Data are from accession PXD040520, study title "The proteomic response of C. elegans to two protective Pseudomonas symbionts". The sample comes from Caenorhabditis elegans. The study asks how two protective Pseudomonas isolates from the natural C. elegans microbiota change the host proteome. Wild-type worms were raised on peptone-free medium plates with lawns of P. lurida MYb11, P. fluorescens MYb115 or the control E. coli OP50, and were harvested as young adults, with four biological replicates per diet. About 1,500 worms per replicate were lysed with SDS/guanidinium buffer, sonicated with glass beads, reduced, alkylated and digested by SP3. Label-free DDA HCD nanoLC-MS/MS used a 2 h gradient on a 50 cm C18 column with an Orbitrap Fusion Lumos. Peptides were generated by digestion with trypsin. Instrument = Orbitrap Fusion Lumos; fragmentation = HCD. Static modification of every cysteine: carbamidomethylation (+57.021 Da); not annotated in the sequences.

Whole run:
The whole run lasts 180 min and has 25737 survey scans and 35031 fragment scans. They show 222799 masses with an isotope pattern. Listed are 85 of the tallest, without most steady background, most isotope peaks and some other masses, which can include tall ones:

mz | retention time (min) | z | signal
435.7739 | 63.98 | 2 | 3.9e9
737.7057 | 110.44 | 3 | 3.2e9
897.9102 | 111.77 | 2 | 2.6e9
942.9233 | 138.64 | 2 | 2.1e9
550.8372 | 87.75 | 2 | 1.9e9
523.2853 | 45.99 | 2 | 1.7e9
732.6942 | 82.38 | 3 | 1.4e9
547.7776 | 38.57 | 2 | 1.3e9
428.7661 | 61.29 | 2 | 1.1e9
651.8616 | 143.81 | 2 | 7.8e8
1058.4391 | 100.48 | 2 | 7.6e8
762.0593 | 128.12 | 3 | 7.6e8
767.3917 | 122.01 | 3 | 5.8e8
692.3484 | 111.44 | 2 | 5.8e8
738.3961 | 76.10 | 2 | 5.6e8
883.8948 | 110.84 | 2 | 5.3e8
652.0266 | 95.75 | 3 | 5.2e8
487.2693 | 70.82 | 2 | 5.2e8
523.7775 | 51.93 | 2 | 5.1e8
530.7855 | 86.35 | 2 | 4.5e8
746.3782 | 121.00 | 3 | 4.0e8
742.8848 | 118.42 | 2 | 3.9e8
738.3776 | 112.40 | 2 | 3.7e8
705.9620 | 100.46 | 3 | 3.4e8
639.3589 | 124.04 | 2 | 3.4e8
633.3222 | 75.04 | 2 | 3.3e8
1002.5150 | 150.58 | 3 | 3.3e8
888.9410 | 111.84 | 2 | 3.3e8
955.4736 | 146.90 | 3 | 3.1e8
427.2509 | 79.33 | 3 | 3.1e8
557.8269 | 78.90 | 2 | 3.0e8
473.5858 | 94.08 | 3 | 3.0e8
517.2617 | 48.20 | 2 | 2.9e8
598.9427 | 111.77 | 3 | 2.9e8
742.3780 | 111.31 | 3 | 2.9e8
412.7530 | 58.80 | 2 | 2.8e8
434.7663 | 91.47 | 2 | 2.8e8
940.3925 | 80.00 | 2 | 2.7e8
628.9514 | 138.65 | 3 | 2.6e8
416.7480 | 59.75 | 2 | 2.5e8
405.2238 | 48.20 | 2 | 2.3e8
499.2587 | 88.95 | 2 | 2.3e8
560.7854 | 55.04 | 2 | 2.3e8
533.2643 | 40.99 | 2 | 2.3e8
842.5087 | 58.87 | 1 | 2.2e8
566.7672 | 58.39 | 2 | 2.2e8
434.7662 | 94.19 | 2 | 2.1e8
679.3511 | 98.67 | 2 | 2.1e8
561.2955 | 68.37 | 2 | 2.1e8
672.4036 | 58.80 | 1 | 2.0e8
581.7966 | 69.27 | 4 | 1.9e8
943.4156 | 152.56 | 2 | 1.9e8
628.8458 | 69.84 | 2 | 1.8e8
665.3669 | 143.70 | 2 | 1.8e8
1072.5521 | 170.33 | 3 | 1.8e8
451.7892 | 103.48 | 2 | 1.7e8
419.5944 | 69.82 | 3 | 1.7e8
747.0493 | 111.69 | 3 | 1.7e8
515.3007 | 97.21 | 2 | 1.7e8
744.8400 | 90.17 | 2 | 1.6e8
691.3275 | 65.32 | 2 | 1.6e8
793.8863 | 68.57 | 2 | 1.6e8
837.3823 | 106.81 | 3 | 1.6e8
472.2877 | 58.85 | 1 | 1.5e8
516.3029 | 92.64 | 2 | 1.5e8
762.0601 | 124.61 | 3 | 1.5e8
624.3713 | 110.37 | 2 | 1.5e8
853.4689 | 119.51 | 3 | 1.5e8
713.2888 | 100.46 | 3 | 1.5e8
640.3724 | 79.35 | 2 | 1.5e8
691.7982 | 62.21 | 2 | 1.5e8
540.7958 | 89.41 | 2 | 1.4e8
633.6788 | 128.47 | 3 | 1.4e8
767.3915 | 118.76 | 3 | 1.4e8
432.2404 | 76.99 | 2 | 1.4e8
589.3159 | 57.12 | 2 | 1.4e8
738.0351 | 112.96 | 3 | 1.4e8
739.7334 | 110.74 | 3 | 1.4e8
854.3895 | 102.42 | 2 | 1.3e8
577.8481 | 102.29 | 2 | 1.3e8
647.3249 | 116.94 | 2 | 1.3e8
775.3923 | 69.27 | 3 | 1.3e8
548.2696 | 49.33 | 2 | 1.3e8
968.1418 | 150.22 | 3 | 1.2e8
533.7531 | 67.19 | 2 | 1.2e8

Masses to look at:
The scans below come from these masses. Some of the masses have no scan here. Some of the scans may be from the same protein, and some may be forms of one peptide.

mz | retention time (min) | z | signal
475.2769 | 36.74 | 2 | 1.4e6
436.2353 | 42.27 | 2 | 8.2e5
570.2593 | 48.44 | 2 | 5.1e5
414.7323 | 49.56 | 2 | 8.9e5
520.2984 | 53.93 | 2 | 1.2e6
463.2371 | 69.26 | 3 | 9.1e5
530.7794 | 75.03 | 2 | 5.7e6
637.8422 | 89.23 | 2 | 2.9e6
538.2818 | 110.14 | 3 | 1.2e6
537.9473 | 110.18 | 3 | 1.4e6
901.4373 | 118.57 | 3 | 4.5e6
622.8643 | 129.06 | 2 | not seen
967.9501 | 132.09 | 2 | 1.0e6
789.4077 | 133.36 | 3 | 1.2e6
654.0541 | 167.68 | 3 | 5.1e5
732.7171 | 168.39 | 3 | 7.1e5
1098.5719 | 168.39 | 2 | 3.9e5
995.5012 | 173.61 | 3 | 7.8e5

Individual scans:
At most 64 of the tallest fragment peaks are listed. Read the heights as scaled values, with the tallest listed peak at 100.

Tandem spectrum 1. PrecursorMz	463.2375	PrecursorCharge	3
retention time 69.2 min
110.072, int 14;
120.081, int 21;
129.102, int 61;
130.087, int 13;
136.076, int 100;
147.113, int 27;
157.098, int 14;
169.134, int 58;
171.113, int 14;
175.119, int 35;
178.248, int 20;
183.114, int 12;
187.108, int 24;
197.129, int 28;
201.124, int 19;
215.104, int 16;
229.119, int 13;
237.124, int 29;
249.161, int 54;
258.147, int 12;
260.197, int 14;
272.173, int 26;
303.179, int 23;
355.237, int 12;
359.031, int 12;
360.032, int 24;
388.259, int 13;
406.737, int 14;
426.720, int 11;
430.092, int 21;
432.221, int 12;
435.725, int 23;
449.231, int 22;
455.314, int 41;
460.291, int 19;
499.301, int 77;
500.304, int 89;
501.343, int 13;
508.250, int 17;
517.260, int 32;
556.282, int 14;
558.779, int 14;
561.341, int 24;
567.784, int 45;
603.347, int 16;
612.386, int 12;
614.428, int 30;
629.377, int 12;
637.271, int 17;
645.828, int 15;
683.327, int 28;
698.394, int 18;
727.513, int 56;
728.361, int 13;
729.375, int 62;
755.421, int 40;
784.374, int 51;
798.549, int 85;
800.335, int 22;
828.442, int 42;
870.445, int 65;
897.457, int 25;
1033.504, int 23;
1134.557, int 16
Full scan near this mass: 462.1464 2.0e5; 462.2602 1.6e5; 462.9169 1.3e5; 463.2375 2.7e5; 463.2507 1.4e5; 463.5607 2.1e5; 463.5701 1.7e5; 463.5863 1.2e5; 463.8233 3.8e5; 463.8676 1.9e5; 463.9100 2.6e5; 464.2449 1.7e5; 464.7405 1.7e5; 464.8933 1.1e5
Proposed peptide: YLDVLTNHEQR
Confidence in the match: near certain
Competing matches: nothing close
Annotation:
175.12	y1
303.18	y2
432.22	y3
683.33	y5
784.37	y6
897.46	y7
449.23	y7 2+
556.28	y9 2+
249.16	a2
110.07	Imm-H
136.08	Imm-Y
Further peaks fit a co-eluting peptide: KALLLQLK/2 at m/z 463.82, with y1 147.11, y2 260.20, y3 388.26, y4 501.34, y5 614.43, y6 727.51, y7 798.55

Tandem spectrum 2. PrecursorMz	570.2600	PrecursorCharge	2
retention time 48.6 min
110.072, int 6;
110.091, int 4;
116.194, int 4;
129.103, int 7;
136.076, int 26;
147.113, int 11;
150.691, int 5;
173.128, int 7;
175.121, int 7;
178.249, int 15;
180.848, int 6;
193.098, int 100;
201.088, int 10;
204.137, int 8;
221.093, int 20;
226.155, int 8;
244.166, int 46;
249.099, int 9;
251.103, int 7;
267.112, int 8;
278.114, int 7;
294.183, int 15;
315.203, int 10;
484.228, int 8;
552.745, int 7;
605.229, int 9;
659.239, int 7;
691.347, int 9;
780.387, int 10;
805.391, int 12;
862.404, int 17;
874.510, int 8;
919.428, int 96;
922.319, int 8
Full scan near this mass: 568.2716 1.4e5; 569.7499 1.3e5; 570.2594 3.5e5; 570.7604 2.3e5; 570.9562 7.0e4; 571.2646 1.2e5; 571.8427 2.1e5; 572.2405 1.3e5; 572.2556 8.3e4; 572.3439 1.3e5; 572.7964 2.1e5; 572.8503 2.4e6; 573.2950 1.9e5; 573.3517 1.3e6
Proposed peptide: GYGGNDNFAPK
Confidence in the match: near certain
Competing matches: nothing close
Annotation:
147.11	y1
244.17	y2
315.20	y3
691.35	y6
805.39	y7
862.40	y8
919.43	y9
221.09	b2
278.11	b3
129.10	y1-H2O
226.16	y2-H2O
193.10	a2
136.08	Imm-Y

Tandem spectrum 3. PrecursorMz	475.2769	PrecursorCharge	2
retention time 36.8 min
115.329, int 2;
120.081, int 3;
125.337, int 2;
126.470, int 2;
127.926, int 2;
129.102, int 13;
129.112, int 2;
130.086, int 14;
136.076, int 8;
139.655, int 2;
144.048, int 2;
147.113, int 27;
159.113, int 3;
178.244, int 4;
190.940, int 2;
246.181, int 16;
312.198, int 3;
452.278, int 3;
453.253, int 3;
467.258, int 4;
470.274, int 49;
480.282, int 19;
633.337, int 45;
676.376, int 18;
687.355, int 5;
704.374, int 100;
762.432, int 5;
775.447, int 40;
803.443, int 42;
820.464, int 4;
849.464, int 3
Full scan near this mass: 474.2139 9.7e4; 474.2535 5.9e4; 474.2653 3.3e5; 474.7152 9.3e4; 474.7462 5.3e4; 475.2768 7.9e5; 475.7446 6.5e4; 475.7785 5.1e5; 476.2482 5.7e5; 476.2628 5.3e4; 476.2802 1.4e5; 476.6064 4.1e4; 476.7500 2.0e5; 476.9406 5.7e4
Proposed peptide: RVVDYAVK
Confidence in the match: near certain
Competing matches: nothing close
Annotation:
147.11	y1
246.18	y2
480.28	y4
470.27	b4
633.34	b5
704.37	b6
803.44	b7
129.10	y1-H2O
130.09	y1-NH3
129.11	a1
676.38	a6
775.45	a7
136.08	Imm-Y

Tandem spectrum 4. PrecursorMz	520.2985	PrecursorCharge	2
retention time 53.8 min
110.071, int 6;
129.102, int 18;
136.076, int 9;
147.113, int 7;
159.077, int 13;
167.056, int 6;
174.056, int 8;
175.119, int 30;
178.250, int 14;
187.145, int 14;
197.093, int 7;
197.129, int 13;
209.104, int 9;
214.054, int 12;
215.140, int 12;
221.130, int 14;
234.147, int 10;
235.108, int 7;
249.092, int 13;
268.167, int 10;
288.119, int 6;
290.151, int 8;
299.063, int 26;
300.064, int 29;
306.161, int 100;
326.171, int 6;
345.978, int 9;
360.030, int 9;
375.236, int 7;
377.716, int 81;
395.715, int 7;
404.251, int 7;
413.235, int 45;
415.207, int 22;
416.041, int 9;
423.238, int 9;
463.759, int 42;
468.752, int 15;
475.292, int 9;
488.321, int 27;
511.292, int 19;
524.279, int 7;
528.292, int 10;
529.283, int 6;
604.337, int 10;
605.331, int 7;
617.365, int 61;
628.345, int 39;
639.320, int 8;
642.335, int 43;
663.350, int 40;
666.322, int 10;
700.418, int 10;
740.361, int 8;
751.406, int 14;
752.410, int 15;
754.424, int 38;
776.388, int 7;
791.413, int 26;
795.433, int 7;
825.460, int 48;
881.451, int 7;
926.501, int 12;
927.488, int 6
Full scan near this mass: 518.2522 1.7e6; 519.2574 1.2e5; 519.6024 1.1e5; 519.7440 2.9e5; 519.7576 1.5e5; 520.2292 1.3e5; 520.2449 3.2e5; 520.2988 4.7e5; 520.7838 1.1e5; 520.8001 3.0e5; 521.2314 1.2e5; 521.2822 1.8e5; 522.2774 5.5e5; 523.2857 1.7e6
Proposed peptide: LTAHELSLR
Confidence in the match: near certain
Competing matches: nothing close
Annotation:
175.12	y1
375.24	y3
488.32	y4
617.37	y5
754.42	y6
377.72	y6 2+
825.46	y7
413.24	y7 2+
926.50	y8
463.76	y8 2+
215.14	b2
423.24	b4
197.13	b2-H2O
268.17	b3-H2O
187.15	a2
511.29	precursor-H2O 2+
209.10	AH internal
110.07	Imm-H

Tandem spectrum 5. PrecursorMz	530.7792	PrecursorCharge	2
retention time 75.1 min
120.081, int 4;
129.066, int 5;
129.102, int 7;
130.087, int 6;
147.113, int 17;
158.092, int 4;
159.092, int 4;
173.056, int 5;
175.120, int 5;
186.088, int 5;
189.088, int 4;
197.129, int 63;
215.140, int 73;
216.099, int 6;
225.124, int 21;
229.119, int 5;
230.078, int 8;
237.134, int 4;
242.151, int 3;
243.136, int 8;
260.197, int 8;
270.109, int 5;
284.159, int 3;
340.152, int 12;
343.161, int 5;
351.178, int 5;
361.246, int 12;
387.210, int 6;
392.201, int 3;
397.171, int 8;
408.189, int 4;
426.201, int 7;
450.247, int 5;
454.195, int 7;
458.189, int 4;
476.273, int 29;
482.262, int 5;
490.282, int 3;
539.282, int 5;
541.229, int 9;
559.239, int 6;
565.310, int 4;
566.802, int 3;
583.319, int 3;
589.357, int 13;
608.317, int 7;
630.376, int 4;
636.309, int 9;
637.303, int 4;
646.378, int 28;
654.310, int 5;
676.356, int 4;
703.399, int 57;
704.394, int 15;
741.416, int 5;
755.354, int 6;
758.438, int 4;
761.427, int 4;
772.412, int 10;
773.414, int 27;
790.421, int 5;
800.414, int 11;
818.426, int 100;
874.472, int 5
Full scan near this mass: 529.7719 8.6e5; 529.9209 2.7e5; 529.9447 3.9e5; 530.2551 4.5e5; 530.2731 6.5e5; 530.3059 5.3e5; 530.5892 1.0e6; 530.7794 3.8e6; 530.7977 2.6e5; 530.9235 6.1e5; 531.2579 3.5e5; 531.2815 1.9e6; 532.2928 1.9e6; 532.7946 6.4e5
Proposed peptide: EIDGGLDTIK
Confidence in the match: near certain
Competing matches: nothing close
Annotation:
147.11	y1
260.20	y2
361.25	y3
476.27	y4
589.36	y5
646.38	y6
703.40	y7
818.43	y8
243.14	b2
129.10	y1-H2O
130.09	y1-NH3
800.41	y8-H2O
225.12	b2-H2O
340.15	b3-H2O
397.17	b4-H2O
454.20	b5-H2O
215.14	a2
173.06	DG internal
229.12	ID internal
230.08	DGG internal
343.16	IDGG internal

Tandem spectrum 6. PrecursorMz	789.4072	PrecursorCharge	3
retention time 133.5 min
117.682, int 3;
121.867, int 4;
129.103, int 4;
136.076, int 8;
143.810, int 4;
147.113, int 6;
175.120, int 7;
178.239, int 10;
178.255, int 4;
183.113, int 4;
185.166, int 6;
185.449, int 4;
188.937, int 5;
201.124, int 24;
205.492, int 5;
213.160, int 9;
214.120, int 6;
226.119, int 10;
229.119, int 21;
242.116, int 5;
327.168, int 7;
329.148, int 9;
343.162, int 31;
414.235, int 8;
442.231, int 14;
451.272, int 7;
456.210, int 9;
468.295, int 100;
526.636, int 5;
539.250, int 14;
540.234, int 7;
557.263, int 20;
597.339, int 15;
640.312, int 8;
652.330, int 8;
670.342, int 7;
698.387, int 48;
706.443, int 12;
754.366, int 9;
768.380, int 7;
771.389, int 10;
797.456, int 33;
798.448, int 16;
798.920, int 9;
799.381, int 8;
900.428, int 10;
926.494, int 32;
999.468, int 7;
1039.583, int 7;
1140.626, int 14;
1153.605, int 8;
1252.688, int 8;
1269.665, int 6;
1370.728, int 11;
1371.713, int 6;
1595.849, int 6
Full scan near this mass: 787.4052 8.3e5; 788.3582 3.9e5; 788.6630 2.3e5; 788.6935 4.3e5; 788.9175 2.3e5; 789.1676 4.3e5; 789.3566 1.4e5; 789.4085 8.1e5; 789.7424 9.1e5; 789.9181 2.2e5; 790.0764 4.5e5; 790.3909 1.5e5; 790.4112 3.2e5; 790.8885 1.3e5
Proposed peptide: DLNVDITPQTETLEVTEPPVR
Confidence in the match: near certain
Competing matches: nothing close
Annotation:
175.12	y1
468.30	y4
597.34	y5
698.39	y6
797.46	y7
926.49	y8
1039.58	y9
1140.63	y10
1269.67	y11
1370.73	y12
1595.85	y14
229.12	b2
343.16	b3
442.23	b4
557.26	b5
670.34	b6
771.39	b7
451.27	y4-NH3
539.25	b5-H2O
540.23	b5-NH3
652.33	b6-H2O
754.37	b7-NH3
201.12	a2
414.24	a4
214.12	NV internal
226.12	PQ internal
327.17	TPQ internal
329.15	NVD internal
456.21	PQTE internal

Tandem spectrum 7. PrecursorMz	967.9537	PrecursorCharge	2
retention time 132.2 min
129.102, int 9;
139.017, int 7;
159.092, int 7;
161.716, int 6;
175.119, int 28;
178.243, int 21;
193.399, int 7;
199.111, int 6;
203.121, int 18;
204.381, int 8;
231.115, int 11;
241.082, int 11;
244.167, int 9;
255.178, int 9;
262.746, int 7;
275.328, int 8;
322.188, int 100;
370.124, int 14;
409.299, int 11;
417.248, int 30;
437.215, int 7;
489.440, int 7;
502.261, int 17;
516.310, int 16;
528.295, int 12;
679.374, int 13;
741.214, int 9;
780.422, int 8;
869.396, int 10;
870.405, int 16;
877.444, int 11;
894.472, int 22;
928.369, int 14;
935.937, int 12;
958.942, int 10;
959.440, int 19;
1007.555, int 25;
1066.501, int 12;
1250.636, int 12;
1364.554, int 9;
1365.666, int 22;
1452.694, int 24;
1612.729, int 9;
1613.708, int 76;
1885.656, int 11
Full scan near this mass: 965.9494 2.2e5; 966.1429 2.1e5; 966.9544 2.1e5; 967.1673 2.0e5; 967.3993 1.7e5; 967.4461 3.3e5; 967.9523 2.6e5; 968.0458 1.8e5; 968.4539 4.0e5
Proposed peptide: (pyro)-QEELSDNELNTYVIER
Confidence in the match: near certain
Competing matches: nothing close
Annotation:
175.12	y1
417.25	y3
516.31	y4
679.37	y5
780.42	y6
894.47	y7
1007.56	y8
1250.64	y10
1365.67	y11
1452.69	y12
241.08	b2
370.12	b3
928.37	b8
877.44	y7-NH3
1613.71	b14-H2O
958.94	precursor-H2O 2+
959.44	precursor-NH3 2+

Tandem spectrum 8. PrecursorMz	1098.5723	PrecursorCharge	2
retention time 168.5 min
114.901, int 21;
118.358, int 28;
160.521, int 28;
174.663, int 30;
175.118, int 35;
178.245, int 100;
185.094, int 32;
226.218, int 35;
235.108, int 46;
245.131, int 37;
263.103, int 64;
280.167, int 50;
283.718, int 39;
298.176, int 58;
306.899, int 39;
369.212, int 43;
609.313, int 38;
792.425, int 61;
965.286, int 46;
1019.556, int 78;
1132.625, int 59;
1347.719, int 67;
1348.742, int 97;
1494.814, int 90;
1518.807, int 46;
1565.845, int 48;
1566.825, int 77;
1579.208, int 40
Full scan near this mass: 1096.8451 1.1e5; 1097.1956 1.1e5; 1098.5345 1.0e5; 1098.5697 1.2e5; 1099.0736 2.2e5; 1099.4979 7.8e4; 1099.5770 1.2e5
Proposed peptide: DFAPSLAFSQINLLCSLATK
Confidence in the match: very likely
Competing matches: nothing close
Annotation:
792.43	y7
1019.56	y9
1132.63	y10
1347.72	y12
1494.81	y13
1565.85	y14
263.10	b2
235.11	a2
280.17	PSL-H2O internal
298.18	PSL internal
369.21	APSL internal

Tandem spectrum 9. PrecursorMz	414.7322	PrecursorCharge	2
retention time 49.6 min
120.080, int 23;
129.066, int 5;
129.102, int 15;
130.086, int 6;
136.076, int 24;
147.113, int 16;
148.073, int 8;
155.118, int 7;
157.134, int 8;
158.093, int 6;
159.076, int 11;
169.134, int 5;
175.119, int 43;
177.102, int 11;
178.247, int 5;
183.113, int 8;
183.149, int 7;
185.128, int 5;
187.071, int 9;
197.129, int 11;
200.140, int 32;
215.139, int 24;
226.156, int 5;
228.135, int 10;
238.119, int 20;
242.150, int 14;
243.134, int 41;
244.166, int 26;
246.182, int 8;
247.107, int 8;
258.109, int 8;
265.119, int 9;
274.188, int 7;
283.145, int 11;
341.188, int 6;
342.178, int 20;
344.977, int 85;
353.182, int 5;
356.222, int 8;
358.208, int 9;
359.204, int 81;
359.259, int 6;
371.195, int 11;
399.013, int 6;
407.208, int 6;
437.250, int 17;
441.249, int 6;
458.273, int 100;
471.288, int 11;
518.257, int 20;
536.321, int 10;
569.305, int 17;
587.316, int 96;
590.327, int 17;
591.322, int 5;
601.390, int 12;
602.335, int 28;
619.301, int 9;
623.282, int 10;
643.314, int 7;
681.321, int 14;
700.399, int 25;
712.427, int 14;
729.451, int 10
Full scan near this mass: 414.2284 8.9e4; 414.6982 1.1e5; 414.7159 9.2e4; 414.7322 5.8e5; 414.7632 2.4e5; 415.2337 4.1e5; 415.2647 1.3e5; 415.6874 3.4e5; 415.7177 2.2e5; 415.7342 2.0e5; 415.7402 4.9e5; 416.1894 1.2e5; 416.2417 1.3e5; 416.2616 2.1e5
Proposed peptide: GALEVPSR
Confidence in the match: near certain
Competing matches: nothing close
Annotation:
175.12	y1
359.20	y3
458.27	y4
587.32	y5
700.40	y6
129.07	b2
242.15	b3
371.20	b4
158.09	y1-NH3
342.18	y3-NH3
441.25	y4-NH3
569.31	y5-H2O
353.18	b4-H2O

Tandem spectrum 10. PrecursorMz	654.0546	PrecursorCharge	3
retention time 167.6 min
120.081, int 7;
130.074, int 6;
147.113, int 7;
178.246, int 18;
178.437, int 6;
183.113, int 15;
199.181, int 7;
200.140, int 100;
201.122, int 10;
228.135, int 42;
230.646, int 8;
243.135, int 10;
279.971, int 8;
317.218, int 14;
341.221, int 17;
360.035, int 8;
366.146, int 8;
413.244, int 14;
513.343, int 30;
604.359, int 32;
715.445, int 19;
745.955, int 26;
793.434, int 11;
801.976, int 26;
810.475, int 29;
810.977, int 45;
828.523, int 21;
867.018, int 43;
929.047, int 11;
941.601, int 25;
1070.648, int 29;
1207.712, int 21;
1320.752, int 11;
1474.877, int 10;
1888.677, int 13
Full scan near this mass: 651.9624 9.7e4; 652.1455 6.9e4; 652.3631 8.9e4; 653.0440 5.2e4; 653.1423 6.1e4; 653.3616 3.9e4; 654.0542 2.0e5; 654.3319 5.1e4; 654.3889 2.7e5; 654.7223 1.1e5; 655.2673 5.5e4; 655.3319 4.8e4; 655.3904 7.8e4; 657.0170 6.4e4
Proposed peptide: NLIEVALHELLTTPVGIK
Confidence in the match: near certain
Competing matches: nothing close
Annotation:
147.11	y1
317.22	y3
513.34	y5
715.45	y7
828.52	y8
941.60	y9
1070.65	y10
1207.71	y11
604.36	y11 2+
745.96	y14 2+
810.48	y15 2+
867.02	y16 2+
228.14	b2
341.22	b3
200.14	a2
243.14	IE internal
413.24	IEVA internal
810.98	y15 2+ isotope

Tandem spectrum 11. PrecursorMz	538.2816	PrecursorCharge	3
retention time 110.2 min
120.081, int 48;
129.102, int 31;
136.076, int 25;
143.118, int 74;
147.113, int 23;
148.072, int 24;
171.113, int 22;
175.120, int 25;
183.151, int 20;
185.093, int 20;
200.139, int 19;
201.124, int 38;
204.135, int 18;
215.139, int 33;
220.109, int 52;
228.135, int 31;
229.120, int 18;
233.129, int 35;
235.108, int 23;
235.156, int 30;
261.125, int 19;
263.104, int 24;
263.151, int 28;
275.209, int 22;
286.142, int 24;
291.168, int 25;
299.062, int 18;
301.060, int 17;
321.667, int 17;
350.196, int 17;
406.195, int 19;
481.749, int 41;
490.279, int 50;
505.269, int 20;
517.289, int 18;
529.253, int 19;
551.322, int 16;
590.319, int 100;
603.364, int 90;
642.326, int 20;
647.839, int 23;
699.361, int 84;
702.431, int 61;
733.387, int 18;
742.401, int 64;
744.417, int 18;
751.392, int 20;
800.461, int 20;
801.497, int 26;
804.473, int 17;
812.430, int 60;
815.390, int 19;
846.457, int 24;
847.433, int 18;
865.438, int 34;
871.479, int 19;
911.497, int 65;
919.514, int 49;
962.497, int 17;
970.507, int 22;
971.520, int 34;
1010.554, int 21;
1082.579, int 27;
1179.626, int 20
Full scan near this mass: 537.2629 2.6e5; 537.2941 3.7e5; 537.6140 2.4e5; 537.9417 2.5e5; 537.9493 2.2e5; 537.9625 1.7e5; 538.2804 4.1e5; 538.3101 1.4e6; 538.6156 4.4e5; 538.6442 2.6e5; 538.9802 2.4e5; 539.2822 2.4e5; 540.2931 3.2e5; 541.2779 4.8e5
Proposed peptide: GLFDPYDTTIVDKK selected as M+1
Confidence in the match: near certain
Competing matches: nothing close
Annotation:
147.11	y1
275.21	y2
919.51	y8
1082.58	y9
1179.63	y10
590.32	y10 2+
647.84	y11 2+
171.11	b2
129.10	y1-H2O
143.12	a2
120.08	Imm-F
136.08	Imm-Y

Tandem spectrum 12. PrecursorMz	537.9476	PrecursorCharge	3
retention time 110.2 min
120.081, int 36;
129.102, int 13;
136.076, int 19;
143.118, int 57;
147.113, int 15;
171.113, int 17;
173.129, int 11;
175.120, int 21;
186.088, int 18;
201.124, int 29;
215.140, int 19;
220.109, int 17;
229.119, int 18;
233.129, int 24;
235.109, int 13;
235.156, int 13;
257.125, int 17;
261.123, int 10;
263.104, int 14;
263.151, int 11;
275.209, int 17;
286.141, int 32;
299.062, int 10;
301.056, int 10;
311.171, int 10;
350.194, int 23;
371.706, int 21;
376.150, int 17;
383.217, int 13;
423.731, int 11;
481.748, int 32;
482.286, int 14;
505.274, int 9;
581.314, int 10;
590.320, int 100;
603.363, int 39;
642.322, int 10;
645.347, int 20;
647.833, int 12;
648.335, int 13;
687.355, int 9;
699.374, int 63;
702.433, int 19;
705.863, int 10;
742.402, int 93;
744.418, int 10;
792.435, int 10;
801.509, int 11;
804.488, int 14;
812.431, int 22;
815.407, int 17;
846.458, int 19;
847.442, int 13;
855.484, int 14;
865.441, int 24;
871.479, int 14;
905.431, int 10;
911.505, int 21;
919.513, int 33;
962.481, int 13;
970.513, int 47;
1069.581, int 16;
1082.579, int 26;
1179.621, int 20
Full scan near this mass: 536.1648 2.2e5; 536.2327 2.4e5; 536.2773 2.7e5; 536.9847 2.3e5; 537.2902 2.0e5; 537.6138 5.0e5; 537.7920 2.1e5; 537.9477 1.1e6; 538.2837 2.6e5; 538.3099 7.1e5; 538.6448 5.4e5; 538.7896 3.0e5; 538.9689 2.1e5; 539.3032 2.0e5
Proposed peptide: GLFDPYDTTIVDKK
Confidence in the match: near certain
Competing matches: nothing close
Annotation:
147.11	y1
275.21	y2
804.49	y7
919.51	y8
1082.58	y9
1179.62	y10
590.32	y10 2+
647.83	y11 2+
171.11	b2
129.10	y1-H2O
581.31	y10-H2O 2+
143.12	a2
376.15	DPY internal
120.08	Imm-F
136.08	Imm-Y
648.34	y11 2+ isotope

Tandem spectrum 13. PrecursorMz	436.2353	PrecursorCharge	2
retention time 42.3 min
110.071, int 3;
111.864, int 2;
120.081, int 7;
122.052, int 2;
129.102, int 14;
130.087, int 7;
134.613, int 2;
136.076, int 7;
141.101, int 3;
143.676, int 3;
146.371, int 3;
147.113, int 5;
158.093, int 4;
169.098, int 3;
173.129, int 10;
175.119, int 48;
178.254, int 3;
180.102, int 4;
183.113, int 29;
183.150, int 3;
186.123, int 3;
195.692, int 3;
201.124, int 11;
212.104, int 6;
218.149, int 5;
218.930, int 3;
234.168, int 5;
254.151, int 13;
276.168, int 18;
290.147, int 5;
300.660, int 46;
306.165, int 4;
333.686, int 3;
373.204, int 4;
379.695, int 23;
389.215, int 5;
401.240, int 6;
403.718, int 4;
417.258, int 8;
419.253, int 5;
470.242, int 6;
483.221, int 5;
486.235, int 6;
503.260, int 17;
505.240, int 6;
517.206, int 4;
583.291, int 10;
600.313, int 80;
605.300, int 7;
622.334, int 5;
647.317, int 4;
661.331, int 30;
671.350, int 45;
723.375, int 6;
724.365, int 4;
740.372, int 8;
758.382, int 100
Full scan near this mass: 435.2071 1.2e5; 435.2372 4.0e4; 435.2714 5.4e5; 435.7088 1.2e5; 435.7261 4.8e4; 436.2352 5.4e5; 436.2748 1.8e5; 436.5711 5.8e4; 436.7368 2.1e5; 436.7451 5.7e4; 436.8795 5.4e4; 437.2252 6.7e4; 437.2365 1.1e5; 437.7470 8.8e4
Proposed peptide: ISAPNVDR
Confidence in the match: near certain
Competing matches: nothing close
Annotation:
175.12	y1
290.15	y2
389.22	y3
503.26	y4
600.31	y5
300.66	y5 2+
671.35	y6
758.38	y7
379.70	y7 2+
201.12	b2
158.09	y1-NH3
486.24	y4-NH3
583.29	y5-NH3
740.37	y7-H2O
183.11	b2-H2O
254.15	b3-H2O
173.13	a2
169.10	AP internal
212.10	PN internal

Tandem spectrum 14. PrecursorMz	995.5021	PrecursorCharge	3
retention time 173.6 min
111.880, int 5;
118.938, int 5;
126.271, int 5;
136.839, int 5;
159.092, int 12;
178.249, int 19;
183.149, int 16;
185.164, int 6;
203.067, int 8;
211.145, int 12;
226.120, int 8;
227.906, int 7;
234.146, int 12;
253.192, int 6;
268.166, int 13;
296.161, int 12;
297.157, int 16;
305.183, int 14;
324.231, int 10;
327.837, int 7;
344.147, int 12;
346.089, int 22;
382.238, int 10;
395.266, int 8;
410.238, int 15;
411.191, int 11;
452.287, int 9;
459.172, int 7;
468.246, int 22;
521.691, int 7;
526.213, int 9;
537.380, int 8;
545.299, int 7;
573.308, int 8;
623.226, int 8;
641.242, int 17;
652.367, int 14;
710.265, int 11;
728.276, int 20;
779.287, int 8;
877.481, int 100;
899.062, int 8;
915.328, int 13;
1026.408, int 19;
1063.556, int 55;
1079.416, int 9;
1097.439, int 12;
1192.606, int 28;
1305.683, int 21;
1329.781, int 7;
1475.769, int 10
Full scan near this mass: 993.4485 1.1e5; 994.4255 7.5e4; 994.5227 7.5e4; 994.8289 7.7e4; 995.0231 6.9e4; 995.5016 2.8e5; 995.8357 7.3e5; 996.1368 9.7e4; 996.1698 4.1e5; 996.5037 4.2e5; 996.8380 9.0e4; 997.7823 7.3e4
Proposed peptide: (pyro)-QAIDDDSSQTAPILAGLLEWPQALYASK
Confidence in the match: near certain
Competing matches: nothing close
Annotation:
234.15	y2
305.18	y3
468.25	y4
652.37	y6
877.48	y8
1063.56	y9
1192.61	y10
1305.68	y11
1475.77	y13
296.16	b3
411.19	b4
526.21	b5
641.24	b6
728.28	b7
623.23	b6-H2O
710.27	b7-H2O
1026.41	b10-H2O
1097.44	b11-H2O
268.17	a3
183.15	PI-CO internal
203.07	DS internal
211.15	PI internal
226.12	PQ internal
297.16	PQA internal
324.23	PIL internal
344.15	IDD internal
346.09	DDD internal
395.27	APIL internal
410.24	PQAL internal
452.29	PILAG internal
459.17	IDDD internal
573.31	PQALY internal
159.09	Imm-W

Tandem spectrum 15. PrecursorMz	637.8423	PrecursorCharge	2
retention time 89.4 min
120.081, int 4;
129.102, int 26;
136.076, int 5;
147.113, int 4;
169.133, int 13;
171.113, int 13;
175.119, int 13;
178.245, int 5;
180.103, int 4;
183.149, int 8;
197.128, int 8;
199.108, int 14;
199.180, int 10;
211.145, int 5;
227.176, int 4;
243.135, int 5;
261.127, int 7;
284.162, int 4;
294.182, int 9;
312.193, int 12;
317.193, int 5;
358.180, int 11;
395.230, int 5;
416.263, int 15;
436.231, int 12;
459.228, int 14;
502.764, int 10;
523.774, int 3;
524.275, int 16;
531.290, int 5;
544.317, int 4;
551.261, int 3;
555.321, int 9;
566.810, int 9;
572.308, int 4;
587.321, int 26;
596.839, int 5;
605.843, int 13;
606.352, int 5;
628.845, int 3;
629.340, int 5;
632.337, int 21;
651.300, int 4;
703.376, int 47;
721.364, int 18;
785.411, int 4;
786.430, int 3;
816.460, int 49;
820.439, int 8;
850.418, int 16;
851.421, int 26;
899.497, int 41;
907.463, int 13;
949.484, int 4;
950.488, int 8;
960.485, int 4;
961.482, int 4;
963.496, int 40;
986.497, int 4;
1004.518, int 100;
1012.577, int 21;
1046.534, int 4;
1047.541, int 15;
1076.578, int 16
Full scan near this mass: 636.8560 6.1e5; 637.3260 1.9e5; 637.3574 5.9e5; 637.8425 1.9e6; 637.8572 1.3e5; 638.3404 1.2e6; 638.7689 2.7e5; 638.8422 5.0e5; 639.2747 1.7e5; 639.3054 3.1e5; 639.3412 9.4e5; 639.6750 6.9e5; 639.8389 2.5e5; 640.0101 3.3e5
Proposed peptide: TPIM(ox)LATDVAAR
Confidence in the match: near certain
Competing matches: nothing close
Annotation:
175.12	y1
317.19	y3
416.26	y4
531.29	y5
632.34	y6
703.38	y7
816.46	y8
963.50	y9
1076.58	y10
587.32	y11 2+
199.11	b2
312.19	b3
459.23	b4
572.31	b5
899.50	y9-CH4SO
1012.58	y10-CH4SO
555.32	y11-CH4SO 2+
294.18	b3-H2O
395.23	b4-CH4SO
171.11	a2
544.32	a5
605.84	precursor-CH4SO 2+
628.85	precursor-H2O 2+
358.18	PIM(ox) internal

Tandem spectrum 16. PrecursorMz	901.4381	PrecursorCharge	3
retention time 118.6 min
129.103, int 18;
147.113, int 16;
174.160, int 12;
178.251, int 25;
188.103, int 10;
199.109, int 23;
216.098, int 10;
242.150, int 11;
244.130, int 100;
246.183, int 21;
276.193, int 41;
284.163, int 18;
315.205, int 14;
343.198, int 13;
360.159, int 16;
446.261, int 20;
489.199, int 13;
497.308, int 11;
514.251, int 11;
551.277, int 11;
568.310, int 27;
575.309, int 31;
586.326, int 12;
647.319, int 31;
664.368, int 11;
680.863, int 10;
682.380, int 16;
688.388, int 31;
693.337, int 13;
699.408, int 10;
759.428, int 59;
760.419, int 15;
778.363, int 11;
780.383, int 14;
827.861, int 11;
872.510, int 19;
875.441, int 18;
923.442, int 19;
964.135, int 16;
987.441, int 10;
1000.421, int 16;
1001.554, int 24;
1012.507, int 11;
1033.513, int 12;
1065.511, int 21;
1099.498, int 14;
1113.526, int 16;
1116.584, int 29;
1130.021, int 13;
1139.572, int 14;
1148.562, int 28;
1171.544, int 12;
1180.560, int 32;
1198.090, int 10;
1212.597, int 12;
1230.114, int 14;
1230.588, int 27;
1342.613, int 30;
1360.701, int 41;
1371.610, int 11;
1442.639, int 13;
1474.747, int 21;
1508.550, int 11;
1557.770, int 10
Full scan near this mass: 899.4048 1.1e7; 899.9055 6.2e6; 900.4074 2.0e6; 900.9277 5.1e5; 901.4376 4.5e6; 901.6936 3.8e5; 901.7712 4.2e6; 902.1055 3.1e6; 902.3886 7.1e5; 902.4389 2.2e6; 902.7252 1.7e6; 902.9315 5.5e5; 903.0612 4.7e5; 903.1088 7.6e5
Proposed peptide: SGVVTEGVQHSM(ox)NPFDEIALEEAVK
Confidence in the match: near certain
Competing matches: nothing close
Annotation:
147.11	y1
246.18	y2
446.26	y4
575.31	y5
688.39	y6
759.43	y7
872.51	y8
1001.55	y9
1116.58	y10
1360.70	y12
680.86	y12 2+
1474.75	y13
923.44	y16 2+
1065.51	y19 2+
1180.56	y21 2+
244.13	b3
343.20	b4
1342.61	b13
129.10	y1-H2O
1033.51	y19-CH4SO 2+
1148.56	y21-CH4SO 2+
1171.54	y21-H2O 2+
315.21	a4
360.16	PFD internal
489.20	PFDE internal

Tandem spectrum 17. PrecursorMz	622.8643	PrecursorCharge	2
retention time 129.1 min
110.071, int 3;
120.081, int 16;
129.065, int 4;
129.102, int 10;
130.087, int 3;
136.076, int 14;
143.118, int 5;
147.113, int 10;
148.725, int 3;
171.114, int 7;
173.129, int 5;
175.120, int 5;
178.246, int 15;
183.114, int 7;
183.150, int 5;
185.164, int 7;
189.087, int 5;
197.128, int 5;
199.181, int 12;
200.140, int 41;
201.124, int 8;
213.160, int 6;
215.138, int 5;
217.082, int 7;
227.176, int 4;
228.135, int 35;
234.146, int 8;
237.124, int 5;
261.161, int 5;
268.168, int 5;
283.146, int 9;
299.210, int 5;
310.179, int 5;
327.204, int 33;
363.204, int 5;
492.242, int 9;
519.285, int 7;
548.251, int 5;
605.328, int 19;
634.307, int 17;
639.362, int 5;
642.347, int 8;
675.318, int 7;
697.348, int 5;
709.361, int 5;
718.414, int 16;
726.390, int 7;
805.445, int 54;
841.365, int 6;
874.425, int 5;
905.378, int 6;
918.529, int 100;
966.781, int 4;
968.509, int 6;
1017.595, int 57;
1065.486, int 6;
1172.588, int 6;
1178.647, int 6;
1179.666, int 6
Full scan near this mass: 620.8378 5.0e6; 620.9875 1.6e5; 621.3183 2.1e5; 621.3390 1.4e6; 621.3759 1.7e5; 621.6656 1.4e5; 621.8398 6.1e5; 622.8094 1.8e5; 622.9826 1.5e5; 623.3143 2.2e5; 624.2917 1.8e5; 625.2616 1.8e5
Proposed peptide: NLVLSLIETSR
Confidence in the match: near certain
Competing matches: nothing close
Annotation:
175.12	y1
363.20	y3
492.24	y4
605.33	y5
718.41	y6
805.45	y7
918.53	y8
1017.60	y9
228.14	b2
327.20	b3
310.18	b3-NH3
200.14	a2
299.21	a3
173.13	LS-CO internal
183.11	LS-H2O internal
185.16	LV-CO internal
189.09	TS internal
199.18	LI-CO internal
201.12	LS internal
213.16	LV internal
227.18	LI internal

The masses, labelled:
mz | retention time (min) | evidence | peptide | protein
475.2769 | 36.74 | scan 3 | RVVDYAVK | etfb-1
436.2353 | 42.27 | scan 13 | ISAPNVDR | VAB-10A protein (G5EEC3)
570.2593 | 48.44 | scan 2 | GYGGNDNFAPK | ddx-17
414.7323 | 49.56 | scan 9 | GALEVPSR | VAB-10A protein (G5EEC3)
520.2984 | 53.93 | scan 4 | LTAHELSLR | rpl-35
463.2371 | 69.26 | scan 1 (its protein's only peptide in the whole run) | YLDVLTNHEQR | Protein kinase domain-containing protein (Q20643) (rests on one peptide)
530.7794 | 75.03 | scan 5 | EIDGGLDTIK | etfb-1
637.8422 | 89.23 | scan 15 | TPIM(ox)LATDVAAR | ddx-17
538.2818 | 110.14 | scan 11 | GLFDPYDTTIVDKK selected as M+1 | VAB-10A protein (G5EEC3)
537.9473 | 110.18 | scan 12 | GLFDPYDTTIVDKK | VAB-10A protein (G5EEC3)
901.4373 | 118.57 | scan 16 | SGVVTEGVQHSM(ox)NPFDEIALEEAVK | etfb-1
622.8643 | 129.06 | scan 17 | NLVLSLIETSR | nex-3
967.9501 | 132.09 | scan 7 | (pyro)-QEELSDNELNTYVIER | DNA polymerase V (Q21210)
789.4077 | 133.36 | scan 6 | DLNVDITPQTETLEVTEPPVR | etfb-1
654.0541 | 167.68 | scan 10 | NLIEVALHELLTTPVGIK | VAB-10A protein (G5EEC3)
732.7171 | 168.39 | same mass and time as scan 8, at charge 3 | DFAPSLAFSQINLLCSLATK | DNA polymerase V (Q21210)
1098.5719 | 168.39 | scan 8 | DFAPSLAFSQINLLCSLATK | DNA polymerase V (Q21210)
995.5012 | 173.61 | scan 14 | (pyro)-QAIDDDSSQTAPILAGLLEWPQALYASK | etfb-1

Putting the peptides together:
- Scans 2 and 15: 2 peptides of RNA helicase (ddx-17, Q9XUW5). These scans cover residues 427-438 and 532-542 of its 561 residues.
- Scans 3, 5, 6, 14 and 16: 5 peptides of Electron transfer flavoprotein subunit beta (etfb-1, Q9TXI4). These scans cover residues 9-16, 24-48, 122-149, 163-172 and 211-231 of its 255 residues.
- Scans 7 and 8: 2 peptides of DNA polymerase V (CELE_K04C2.2, Q21210). These scans cover residues 33-48 and 138-157 of its 990 residues.
- Scans 9, 10, 11, 12 and 13: 4 peptides of VAB-10A protein (G5EEC3). These scans cover residues 1969-1986, 2192-2199, 2219-2226 and 2489-2502 of its 3436 residues.